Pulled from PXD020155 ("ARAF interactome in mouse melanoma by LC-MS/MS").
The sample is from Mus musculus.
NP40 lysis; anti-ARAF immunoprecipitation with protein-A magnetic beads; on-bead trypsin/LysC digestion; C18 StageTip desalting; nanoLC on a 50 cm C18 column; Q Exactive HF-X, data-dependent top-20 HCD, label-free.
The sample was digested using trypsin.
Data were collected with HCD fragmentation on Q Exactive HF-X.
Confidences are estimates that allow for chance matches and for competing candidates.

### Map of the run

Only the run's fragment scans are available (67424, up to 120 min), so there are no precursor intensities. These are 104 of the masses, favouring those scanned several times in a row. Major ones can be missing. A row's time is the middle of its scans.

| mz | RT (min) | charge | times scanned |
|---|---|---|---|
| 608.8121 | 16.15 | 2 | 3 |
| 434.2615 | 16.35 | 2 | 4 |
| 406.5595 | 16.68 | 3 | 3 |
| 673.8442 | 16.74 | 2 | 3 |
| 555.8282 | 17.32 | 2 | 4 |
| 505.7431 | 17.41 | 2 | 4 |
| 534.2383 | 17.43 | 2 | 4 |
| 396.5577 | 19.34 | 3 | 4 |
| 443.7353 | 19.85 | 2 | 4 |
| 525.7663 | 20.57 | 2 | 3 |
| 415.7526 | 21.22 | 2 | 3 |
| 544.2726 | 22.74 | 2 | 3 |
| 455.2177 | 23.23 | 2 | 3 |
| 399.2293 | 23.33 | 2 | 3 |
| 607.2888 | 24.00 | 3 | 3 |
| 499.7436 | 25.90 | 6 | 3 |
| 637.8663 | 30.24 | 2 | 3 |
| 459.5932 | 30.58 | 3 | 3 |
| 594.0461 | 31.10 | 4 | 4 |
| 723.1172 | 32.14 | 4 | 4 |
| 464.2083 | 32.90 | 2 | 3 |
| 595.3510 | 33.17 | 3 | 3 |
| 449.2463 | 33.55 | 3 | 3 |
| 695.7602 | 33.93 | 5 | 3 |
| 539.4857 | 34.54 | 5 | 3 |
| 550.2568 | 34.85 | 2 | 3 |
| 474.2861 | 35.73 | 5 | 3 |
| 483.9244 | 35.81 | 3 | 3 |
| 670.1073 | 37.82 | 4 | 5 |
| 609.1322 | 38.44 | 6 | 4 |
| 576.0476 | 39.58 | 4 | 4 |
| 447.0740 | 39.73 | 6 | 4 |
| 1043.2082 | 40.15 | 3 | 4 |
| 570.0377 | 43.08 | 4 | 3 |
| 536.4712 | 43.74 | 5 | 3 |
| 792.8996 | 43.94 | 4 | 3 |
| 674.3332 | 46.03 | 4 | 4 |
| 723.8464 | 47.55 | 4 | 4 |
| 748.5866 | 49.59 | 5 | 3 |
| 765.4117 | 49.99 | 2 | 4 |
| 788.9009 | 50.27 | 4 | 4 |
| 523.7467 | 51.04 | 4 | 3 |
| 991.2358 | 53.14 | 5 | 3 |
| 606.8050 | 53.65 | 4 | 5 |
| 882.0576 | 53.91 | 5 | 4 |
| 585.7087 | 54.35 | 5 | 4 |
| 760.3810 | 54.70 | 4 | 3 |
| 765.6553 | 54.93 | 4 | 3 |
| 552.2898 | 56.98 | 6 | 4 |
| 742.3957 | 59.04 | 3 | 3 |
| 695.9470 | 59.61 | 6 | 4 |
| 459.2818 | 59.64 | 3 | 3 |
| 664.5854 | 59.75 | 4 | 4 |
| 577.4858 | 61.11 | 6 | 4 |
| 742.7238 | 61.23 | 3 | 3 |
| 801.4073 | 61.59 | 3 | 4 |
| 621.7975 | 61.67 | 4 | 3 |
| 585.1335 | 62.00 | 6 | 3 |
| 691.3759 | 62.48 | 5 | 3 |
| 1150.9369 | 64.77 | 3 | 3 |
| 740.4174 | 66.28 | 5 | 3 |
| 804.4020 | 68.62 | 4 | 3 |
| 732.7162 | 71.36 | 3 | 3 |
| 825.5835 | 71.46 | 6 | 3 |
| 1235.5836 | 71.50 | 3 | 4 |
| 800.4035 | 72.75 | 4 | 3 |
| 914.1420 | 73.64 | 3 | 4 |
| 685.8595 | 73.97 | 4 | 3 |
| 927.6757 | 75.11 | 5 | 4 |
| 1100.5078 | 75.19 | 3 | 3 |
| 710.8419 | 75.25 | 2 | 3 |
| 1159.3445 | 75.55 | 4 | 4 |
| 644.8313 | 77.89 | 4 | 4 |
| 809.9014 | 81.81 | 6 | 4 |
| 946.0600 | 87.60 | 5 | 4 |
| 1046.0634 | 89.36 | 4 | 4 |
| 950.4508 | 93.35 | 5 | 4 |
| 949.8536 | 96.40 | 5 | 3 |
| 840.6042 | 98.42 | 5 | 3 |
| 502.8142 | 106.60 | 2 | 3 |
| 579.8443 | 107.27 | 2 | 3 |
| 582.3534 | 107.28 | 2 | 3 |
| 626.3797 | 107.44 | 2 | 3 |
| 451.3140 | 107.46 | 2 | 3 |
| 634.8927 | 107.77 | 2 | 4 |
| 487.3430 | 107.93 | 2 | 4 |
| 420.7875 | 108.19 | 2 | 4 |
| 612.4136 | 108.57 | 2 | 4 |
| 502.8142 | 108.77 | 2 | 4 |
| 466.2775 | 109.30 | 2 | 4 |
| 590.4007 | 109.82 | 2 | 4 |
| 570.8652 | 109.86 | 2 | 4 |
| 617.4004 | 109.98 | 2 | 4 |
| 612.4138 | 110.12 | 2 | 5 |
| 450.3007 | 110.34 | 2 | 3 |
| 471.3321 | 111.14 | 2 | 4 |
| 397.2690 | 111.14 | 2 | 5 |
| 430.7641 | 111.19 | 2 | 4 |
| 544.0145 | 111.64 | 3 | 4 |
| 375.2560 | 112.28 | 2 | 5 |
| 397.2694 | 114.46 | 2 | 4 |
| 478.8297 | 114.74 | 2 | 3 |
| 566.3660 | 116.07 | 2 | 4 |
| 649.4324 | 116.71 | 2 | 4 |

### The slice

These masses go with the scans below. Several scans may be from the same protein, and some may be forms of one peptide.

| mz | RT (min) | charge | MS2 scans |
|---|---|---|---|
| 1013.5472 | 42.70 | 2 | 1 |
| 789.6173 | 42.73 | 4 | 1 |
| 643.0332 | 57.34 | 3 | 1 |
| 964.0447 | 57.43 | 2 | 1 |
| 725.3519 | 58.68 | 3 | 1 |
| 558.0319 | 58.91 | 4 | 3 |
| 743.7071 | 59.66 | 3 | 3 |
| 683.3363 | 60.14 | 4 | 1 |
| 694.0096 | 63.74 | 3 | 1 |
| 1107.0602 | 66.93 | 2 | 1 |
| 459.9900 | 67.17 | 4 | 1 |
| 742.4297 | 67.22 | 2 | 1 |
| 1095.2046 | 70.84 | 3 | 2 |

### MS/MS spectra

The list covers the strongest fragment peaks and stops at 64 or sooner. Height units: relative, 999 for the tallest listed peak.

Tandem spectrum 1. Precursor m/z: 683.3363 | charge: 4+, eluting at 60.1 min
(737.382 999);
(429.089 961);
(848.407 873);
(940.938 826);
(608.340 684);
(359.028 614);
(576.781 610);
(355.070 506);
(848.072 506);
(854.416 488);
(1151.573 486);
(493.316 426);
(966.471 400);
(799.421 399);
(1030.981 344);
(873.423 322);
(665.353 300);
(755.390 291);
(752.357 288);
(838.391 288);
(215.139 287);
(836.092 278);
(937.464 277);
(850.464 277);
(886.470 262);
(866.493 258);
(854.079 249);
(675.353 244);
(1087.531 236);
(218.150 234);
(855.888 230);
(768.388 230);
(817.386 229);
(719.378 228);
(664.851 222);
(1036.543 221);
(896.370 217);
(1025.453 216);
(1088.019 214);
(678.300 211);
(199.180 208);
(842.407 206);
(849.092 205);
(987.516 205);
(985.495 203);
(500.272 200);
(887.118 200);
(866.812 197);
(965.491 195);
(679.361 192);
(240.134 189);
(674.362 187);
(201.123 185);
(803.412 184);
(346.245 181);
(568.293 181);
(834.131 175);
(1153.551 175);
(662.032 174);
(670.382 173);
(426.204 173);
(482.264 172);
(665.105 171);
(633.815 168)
Sequence: AVEEKIEWLESHQDADIEDFKAK
Confidence: 99%
Protein: Endoplasmic reticulum chaperone BiP (Hspa5, P20029)
Ions assigned: y2 = 218.15, y3 = 346.25, y4 = 493.32, y5 = 608.34, y6 = 737.38, y7 = 850.46, y8 = 965.49, y9 = 1036.54, y10 = 1151.57, y13++ = 752.36, y15++ = 873.42, y16++ = 966.47, y17++ = 1030.98, y18++ = 1087.53, y21+++ = 854.08, y22+++ = 887.12, b6 = 670.38, b7 = 799.42, b8 = 985.50, b16++ = 940.94, b21+++ = 838.39, y2-NH3 = 201.12, y6-H2O = 719.38, internal EEKI = 500.27, y21+++ 13C = 854.42

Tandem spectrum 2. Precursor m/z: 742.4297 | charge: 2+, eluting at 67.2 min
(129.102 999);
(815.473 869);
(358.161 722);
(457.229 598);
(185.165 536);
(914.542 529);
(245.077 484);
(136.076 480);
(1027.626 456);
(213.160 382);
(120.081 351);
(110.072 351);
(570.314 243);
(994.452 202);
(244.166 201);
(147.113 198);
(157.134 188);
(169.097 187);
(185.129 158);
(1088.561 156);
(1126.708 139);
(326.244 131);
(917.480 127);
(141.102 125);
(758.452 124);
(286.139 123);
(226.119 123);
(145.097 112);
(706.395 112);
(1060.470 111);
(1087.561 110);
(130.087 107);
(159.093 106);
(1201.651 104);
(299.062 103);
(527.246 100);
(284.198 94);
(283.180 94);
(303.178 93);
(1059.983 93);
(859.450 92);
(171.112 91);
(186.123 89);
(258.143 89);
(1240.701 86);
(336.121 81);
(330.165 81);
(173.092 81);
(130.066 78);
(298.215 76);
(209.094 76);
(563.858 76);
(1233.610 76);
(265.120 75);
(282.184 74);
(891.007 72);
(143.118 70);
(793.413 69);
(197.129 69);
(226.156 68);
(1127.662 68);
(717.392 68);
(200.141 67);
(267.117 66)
Sequence: DEIVLVGGSTRIPK
Confidence: 99%
Protein: Endoplasmic reticulum chaperone BiP (Hspa5, P20029)
Ions assigned: y1 = 147.11, y2 = 244.17, y7 = 758.45, y8 = 815.47, y9 = 914.54, y10 = 1027.63, b2 = 245.08, b3 = 358.16, b4 = 457.23, b5 = 570.31, b12 = 1240.70, y1-H2O = 129.10, y1-NH3 = 130.09, y2-H2O = 226.16, a3 = 330.17, internal IVL = 326.24

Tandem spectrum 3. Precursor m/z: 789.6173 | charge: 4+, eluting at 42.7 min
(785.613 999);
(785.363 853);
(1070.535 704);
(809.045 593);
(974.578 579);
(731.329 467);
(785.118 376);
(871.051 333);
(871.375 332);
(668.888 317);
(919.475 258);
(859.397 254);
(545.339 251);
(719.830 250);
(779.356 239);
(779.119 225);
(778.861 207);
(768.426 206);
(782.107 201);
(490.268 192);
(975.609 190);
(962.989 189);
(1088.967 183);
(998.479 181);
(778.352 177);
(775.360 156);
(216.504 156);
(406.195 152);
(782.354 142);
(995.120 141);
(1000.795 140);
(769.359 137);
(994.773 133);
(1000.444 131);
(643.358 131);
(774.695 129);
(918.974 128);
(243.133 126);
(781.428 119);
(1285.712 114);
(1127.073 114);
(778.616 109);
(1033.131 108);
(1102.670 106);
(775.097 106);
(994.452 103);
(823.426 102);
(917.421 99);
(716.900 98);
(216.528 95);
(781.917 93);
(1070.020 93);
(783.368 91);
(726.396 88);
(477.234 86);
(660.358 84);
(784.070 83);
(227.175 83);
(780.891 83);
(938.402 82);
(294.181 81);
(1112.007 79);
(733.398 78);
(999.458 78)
Sequence: unidentified

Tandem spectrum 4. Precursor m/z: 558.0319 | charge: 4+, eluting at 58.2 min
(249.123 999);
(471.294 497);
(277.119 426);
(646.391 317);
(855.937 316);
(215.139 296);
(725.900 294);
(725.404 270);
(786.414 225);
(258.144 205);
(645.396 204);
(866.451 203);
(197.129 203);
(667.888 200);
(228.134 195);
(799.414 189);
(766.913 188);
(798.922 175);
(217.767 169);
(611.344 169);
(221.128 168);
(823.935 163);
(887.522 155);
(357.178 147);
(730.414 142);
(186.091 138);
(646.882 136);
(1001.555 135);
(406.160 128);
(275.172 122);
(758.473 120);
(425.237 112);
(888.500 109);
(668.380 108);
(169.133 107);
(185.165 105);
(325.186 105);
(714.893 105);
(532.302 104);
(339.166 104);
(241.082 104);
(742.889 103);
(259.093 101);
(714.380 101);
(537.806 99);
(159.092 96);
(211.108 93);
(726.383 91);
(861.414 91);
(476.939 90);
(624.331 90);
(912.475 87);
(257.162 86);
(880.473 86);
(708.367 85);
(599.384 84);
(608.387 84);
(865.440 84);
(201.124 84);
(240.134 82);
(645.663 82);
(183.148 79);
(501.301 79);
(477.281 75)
Sequence: FEELNM[Oxidation]DLFRSTMKPVQK
Confidence: 99%
Protein: Endoplasmic reticulum chaperone BiP (Hspa5, P20029)
Ions assigned: y2 = 275.17, y4 = 471.29, y5 = 599.38, y6 = 730.41, y9++ = 537.81, y10++ = 611.34, y11++ = 667.89, y12++ = 725.40, y13++ = 798.92, y14++ = 855.94, y15++ = 912.48, b2 = 277.12, b3 = 406.16, y2-H2O = 257.16, y2-NH3 = 258.14, y13-CH4SO++ = 766.91, y14-CH4SO++ = 823.94, a2 = 249.12, internal PVQ = 325.19, internal ELN-H2O = 339.17, internal ELN = 357.18, y12++ 13C = 725.90

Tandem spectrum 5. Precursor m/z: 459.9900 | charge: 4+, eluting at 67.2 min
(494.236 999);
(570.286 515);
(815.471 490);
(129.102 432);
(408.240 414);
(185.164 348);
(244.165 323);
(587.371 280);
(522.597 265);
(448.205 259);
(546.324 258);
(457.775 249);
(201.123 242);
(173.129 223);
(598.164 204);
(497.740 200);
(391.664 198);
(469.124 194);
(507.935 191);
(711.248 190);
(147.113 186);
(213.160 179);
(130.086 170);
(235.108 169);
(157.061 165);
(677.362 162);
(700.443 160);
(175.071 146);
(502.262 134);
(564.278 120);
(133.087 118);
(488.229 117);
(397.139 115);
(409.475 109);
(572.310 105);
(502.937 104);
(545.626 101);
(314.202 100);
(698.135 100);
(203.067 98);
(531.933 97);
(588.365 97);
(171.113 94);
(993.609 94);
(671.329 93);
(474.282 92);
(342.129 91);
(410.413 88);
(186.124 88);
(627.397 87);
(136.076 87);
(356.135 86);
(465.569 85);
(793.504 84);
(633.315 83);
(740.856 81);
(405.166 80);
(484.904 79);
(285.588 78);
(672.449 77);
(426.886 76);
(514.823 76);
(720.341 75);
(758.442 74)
Against scan 2, the neutral mass is about 353.09 Da heavier. The peaks in common include that scan's y1, y2, y7 and y8. Moved by the same mass: scan 2's b2 to 598.16 (b5 here), b3 to 711.25 (b6 here).
Sequence: SDIDEIVLVGGSTRIPK, carrying a calcium ion in place of two protons (+37.947 Da) at an undetermined site
Confidence: 90%
Protein: Endoplasmic reticulum chaperone BiP (Hspa5, P20029)
Ions assigned: y1 = 147.11, y2 = 244.17, y7 = 758.44, y8 = 815.47, y8++ = 408.24, y9++ = 457.78, y14+++ = 507.94, y15+++ = 545.63, y15++++ = 409.48, b2 = 203.07, b4 = 469.12, b5 = 598.16, b6 = 711.25, b14++ = 740.86, y1-H2O = 129.10, y1-NH3 = 130.09, a2 = 175.07

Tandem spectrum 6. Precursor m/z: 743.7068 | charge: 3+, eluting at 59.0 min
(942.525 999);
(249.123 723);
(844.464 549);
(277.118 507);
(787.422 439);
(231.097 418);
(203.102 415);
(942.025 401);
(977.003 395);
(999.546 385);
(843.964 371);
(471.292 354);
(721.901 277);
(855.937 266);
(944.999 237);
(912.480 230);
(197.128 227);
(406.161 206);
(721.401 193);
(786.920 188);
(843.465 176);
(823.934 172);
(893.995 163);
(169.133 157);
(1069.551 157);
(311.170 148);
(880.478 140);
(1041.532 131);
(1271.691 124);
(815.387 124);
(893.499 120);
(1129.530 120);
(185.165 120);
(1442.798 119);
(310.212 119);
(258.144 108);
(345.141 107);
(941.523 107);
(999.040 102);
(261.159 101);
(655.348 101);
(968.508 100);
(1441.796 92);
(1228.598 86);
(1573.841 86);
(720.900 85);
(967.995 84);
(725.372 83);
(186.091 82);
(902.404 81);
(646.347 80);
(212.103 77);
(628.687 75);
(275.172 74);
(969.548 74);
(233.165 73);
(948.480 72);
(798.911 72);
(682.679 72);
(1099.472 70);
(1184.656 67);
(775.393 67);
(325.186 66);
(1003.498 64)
Sequence: FEELNM[Oxidation]DLFRSTMKPVQK
Confidence: 50%
Lower-ranked matches: FEELNMDLFRSTM[Oxidation]KPVQK 40%
Localization is not certain.
Protein: Endoplasmic reticulum chaperone BiP (Hspa5, P20029)
Ions assigned, assuming the first: y2 = 275.17, y4 = 471.29, y13++ = 798.91, y14++ = 855.94, y15++ = 912.48, y16++ = 977.00, b2 = 277.12, b3 = 406.16, y2-NH3 = 258.14, y14-CH4SO++ = 823.93, y15-CH4SO++ = 880.48, y16-CH4SO++ = 945.00, y16-H2O++ = 968.00, a2 = 249.12, internal PVQ = 325.19

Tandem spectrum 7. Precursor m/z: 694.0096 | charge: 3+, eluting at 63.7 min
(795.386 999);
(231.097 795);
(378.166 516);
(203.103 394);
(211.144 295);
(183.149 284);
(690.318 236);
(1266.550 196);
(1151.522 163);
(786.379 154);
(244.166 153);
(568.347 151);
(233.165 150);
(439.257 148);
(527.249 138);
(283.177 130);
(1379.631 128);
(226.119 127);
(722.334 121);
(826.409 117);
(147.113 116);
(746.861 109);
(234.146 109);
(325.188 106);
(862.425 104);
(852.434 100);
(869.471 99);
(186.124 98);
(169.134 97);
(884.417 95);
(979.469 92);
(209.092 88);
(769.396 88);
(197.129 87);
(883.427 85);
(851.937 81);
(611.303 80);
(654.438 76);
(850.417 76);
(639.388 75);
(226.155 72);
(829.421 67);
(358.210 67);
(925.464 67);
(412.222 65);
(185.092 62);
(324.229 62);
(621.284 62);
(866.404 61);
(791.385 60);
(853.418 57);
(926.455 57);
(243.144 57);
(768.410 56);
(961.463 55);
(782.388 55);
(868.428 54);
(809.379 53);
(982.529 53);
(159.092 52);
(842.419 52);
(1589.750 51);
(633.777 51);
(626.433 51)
Sequence: TEFIPLLDGDEKTGNSESK
Confidence: 99%
Protein: Microtubule-associated protein 4 (Map4, P27546)
Ions assigned: y1 = 147.11, y2 = 234.15, y6 = 621.28, y7 = 722.33, y9 = 979.47, y11 = 1151.52, y12 = 1266.55, y12++ = 633.78, y13 = 1379.63, y13++ = 690.32, y14++ = 746.86, y15++ = 795.39, y16++ = 851.94, y17++ = 925.46, b2 = 231.10, b3 = 378.17, y9-H2O = 961.46, y15-H2O++ = 786.38, a2 = 203.10, internal IP-CO = 183.15, internal IP = 211.14, internal IPL = 324.23, internal FIP = 358.21, internal PLLD = 439.26, internal PLLDGD = 611.30, y16++ 13C = 852.43

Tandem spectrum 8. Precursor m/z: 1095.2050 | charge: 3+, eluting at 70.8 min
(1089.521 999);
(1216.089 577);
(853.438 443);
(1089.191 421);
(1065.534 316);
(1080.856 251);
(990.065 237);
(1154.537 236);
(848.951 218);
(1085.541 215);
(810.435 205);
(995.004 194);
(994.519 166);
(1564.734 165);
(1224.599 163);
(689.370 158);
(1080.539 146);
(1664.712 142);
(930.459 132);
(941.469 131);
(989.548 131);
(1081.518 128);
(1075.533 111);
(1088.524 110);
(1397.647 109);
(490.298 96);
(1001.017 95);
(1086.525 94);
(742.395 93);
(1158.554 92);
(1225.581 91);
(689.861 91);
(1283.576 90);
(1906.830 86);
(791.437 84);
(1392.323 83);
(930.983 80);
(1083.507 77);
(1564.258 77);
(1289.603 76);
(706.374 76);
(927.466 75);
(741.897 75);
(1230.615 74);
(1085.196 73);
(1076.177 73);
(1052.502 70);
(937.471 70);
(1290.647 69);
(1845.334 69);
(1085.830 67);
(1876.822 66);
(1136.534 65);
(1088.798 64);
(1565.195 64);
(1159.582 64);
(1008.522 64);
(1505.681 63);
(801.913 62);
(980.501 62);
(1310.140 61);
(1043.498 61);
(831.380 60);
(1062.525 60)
Sequence: RALSSQHQARIEIESFFEGEDFSETLTR
Confidence: 90%
Protein: Endoplasmic reticulum chaperone BiP (Hspa5, P20029)
Ions assigned: y4 = 490.30, y6 = 706.37, y7 = 853.44, y10 = 1154.54, y11 = 1283.58, y14 = 1664.71, y27++ = 1564.26, b12++ = 689.37, b14++ = 810.44, b16++ = 927.47, b17++ = 1001.02, b18++ = 1065.53, b20++ = 1158.55, b21++ = 1216.09, b22++ = 1289.60, b24++ = 1397.65, y10-H2O = 1136.53, b14-NH3++ = 801.91, b19-NH3++ = 1085.54, prec-H2O+++ = 1089.19, prec-NH3+++ = 1089.52

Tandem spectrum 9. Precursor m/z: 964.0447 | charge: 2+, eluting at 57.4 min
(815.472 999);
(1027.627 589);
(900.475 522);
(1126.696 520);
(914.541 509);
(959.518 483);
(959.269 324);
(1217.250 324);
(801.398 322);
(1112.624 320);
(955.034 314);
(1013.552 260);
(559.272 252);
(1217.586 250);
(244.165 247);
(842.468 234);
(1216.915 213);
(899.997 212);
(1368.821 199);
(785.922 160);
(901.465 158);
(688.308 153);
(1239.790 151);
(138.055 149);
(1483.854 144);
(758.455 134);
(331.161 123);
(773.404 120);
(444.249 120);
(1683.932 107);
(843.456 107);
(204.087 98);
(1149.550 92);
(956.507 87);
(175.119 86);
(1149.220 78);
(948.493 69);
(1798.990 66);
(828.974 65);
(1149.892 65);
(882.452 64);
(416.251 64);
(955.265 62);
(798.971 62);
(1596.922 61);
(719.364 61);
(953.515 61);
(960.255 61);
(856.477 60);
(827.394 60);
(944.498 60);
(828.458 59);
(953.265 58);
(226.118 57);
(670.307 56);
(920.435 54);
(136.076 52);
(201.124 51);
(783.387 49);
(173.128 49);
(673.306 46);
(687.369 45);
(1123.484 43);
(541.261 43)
Compared with scan 2, this peptide measures about 443.23 Da heavier. Recurring here: scan 2's y2, y7, y8, y9 and y10. Moved by the same mass: scan 2's b2 to 688.31 (b6 here), b3 to 801.40 (b7 here), b4 to 900.48 (b8 here), b5 to 1013.55 (b9 here), b12 to 1683.93 (b16 here).
Sequence: KSDIDEIVLVGGSTRIPK
Confidence: 99%
Protein: Endoplasmic reticulum chaperone BiP (Hspa5, P20029)
Ions assigned: y2 = 244.17, y7 = 758.46, y8 = 815.47, y9 = 914.54, y10 = 1027.63, y11 = 1126.70, y12 = 1239.79, y13 = 1368.82, y14 = 1483.85, y15 = 1596.92, y15++ = 798.97, y16++ = 856.48, y17 = 1798.99, y17++ = 900.00, b3 = 331.16, b4 = 444.25, b5 = 559.27, b6 = 688.31, b7 = 801.40, b8 = 900.48, b9 = 1013.55, b10 = 1112.62, b15++ = 785.92, b16 = 1683.93, b16++ = 842.47, b5-H2O = 541.26, b6-H2O = 670.31, b7-H2O = 783.39, b8-H2O = 882.45, a4 = 416.25, a7 = 773.40, prec-H2O++ = 955.03

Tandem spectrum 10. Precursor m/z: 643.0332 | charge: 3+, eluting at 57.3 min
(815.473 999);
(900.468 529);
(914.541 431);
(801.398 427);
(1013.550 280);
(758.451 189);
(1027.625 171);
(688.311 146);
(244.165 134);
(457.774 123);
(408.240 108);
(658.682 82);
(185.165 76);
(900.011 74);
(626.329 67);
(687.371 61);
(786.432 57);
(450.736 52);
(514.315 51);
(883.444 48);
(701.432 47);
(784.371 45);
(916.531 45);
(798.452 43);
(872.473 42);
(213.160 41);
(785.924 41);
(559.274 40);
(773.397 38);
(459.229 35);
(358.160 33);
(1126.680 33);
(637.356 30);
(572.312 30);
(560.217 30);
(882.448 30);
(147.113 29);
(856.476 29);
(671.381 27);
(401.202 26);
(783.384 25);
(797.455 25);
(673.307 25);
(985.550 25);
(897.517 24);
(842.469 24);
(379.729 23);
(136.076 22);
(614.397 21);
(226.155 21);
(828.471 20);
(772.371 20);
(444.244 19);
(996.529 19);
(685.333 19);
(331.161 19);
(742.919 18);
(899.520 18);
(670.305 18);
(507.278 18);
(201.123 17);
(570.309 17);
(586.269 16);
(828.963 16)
Same neutral mass as scan 9, at another charge and at about the same time. Recurring here: scan 9's b15++, b16++, y2, y7, y8, y9, y10 and y16++.
Sequence: KSDIDEIVLVGGSTRIPK
Confidence: 99%
Protein: Endoplasmic reticulum chaperone BiP (Hspa5, P20029)
Ions assigned: y1 = 147.11, y2 = 244.17, y5 = 614.40, y6 = 701.43, y7 = 758.45, y7++ = 379.73, y8 = 815.47, y8++ = 408.24, y9 = 914.54, y9++ = 457.77, y10 = 1027.63, y10++ = 514.32, y16++ = 856.48, b3 = 331.16, b4 = 444.24, b5 = 559.27, b6 = 688.31, b7 = 801.40, b7++ = 401.20, b8 = 900.47, b8++ = 450.74, b9 = 1013.55, b9++ = 507.28, b15++ = 785.92, b16++ = 842.47, y2-H2O = 226.16, y8-H2O = 797.46, y8-NH3 = 798.45, y9-NH3 = 897.52, b6-H2O = 670.31, b7-H2O = 783.38, b7-NH3 = 784.37, b8-H2O = 882.45, b8-NH3 = 883.44, b9-NH3 = 996.53, a7 = 773.40, a8 = 872.47, a9 = 985.55, prec-NH3+++ = 637.36, internal IV-CO = 185.17, internal IV = 213.16, internal IDE = 358.16, b15++ 13C = 786.43

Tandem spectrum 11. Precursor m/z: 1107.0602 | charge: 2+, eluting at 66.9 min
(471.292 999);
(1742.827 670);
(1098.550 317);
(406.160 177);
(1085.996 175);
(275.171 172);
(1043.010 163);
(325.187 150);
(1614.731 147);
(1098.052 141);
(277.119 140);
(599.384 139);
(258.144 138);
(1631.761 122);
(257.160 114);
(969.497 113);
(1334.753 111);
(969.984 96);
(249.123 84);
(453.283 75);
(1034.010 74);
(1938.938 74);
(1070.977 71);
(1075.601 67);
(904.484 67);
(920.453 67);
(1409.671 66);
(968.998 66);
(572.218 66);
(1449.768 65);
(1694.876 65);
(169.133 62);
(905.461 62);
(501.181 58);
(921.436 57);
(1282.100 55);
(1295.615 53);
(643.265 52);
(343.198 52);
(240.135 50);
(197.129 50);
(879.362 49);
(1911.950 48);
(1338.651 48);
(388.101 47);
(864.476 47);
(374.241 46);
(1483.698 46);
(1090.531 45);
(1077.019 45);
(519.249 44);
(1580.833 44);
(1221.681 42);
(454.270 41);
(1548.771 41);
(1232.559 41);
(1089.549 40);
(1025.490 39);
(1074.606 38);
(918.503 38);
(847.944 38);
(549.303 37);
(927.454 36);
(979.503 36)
Against scan 4, this peptide measures about 15.99 Da lighter. The peaks in common include that scan's b2, b3, y2, y4 and y5. Moved by the same mass, divided by the ion's charge: scan 4's y14++ to 847.94, y15++ to 904.48.
Sequence: FEELNMDLFRSTMKPVQK
Confidence: 99%
Protein: Endoplasmic reticulum chaperone BiP (Hspa5, P20029)
Ions assigned: y2 = 275.17, y3 = 374.24, y4 = 471.29, y5 = 599.38, y8 = 918.50, y9 = 1074.61, y10 = 1221.68, y11 = 1334.75, y12 = 1449.77, y13 = 1580.83, y14 = 1694.88, y14++ = 847.94, y15++ = 904.48, y16++ = 969.00, b2 = 277.12, b3 = 406.16, b4 = 519.25, b7 = 879.36, b10 = 1295.62, b12 = 1483.70, b13 = 1614.73, b14 = 1742.83, b15++ = 920.45, b16 = 1938.94, b16++ = 969.98, b17++ = 1034.01, y2-H2O = 257.16, y2-NH3 = 258.14, y4-H2O = 453.28, y4-NH3 = 454.27, b17-NH3++ = 1025.49, a2 = 249.12, prec-H2O++ = 1098.05, prec-NH3++ = 1098.55, internal PV-CO = 169.13, internal PV = 197.13, internal PVQ = 325.19, y16++ 13C = 969.50

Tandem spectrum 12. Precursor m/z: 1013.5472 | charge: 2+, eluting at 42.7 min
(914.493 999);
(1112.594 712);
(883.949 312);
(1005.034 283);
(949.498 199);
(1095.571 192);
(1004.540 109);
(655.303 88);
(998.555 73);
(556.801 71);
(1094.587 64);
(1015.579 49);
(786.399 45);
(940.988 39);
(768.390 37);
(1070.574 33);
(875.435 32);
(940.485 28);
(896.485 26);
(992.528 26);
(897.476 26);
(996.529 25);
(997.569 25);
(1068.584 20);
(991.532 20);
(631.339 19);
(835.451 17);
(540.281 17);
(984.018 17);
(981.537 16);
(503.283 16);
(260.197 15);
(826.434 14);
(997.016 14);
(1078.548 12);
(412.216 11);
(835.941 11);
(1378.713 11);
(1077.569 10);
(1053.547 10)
Sequence: RLIGRTWNDPSVQQDIK
Confidence: 90%
Protein: Endoplasmic reticulum chaperone BiP (Hspa5, P20029)
Ions assigned: y2 = 260.20, y4 = 503.28, y5 = 631.34, y8 = 914.49, b8 = 997.57, b9 = 1112.59, b9++ = 556.80, b14++ = 826.43, b15++ = 883.95, b16++ = 940.49, y8-H2O = 896.49, b9-H2O = 1094.59, b9-NH3 = 1095.57, b12-NH3 = 1378.71, b15-NH3++ = 875.44, prec-H2O++ = 1004.54, prec-NH3++ = 1005.03, internal PSVQ = 412.22, internal PSVQQD = 655.30, b16++ 13C = 940.99

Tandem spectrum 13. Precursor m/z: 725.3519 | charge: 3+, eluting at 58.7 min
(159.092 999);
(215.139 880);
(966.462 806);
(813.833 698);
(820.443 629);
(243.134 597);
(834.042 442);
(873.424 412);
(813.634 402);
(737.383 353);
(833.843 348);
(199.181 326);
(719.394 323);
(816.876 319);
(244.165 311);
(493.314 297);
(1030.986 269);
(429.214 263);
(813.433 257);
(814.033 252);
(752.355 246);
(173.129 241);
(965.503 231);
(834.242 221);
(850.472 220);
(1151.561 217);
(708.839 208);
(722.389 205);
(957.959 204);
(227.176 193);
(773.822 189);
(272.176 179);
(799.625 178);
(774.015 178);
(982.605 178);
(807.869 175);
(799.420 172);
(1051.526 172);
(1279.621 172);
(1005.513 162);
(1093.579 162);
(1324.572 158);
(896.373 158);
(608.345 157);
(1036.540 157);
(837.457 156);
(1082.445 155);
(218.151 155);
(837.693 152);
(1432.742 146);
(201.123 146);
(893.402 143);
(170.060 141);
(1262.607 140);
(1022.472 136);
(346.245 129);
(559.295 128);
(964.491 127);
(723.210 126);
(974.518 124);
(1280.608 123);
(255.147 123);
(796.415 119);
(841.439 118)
Relative to scan 1, the neutral mass is about 556.28 Da lighter. Recurring here: scan 1's y7, y8, y9, y10, y13++, y15++, y16++ and y17++. Moved by the same mass: scan 1's b7 to 243.13 (b2 here), b8 to 429.21 (b3 here).
Sequence: IEWLESHQDADIEDFKAK
Confidence: 99%
Protein: Endoplasmic reticulum chaperone BiP (Hspa5, P20029)
Ions assigned: y2 = 218.15, y3 = 346.25, y4 = 493.31, y5 = 608.35, y6 = 737.38, y7 = 850.47, y8 = 965.50, y9 = 1036.54, y10 = 1151.56, y11 = 1279.62, y12++ = 708.84, y13++ = 752.36, y14++ = 816.88, y15++ = 873.42, y16++ = 966.46, y17++ = 1030.99, b2 = 243.13, b3 = 429.21, b11 = 1324.57, y2-NH3 = 201.12, y11-NH3 = 1262.61, y14-H2O++ = 807.87, y16-NH3++ = 957.96, y17-NH3++ = 1022.47, a2 = 215.14, Imm-W = 159.09

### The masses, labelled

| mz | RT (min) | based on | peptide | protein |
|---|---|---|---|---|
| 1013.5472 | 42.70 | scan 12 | RLIGRTWNDPSVQQDIK | Hspa5 |
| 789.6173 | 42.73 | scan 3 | unlabelled | - |
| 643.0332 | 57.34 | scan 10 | KSDIDEIVLVGGSTRIPK | Hspa5 |
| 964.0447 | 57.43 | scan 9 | KSDIDEIVLVGGSTRIPK | Hspa5 |
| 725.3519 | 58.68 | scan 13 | IEWLESHQDADIEDFKAK | Hspa5 |
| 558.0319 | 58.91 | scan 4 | FEELNM[Oxidation]DLFRSTMKPVQK | Hspa5 |
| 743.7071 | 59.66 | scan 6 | FEELNM[Oxidation]DLFRSTMKPVQK (site uncertain) | Hspa5 |
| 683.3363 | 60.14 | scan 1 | AVEEKIEWLESHQDADIEDFKAK | Hspa5 |
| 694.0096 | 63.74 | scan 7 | TEFIPLLDGDEKTGNSESK | Map4 |
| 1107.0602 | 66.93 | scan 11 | FEELNMDLFRSTMKPVQK | Hspa5 |
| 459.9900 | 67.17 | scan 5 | SDIDEIVLVGGSTRIPK plus a calcium ion in place of two protons (+37.947 Da), site not determined | Hspa5 |
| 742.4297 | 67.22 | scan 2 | DEIVLVGGSTRIPK | Hspa5 |
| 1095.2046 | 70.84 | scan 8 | RALSSQHQARIEIESFFEGEDFSETLTR | Hspa5 |

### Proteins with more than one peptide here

- Scans 1, 2, 4, 5, 6, 8, 9, 10, 11, 12 and 13: 8 peptides of Endoplasmic reticulum chaperone BiP (Hspa5, P20029). These scans cover residues 98-114, 298-325, 328-345, 354-371 and 598-620 of its 655 residues.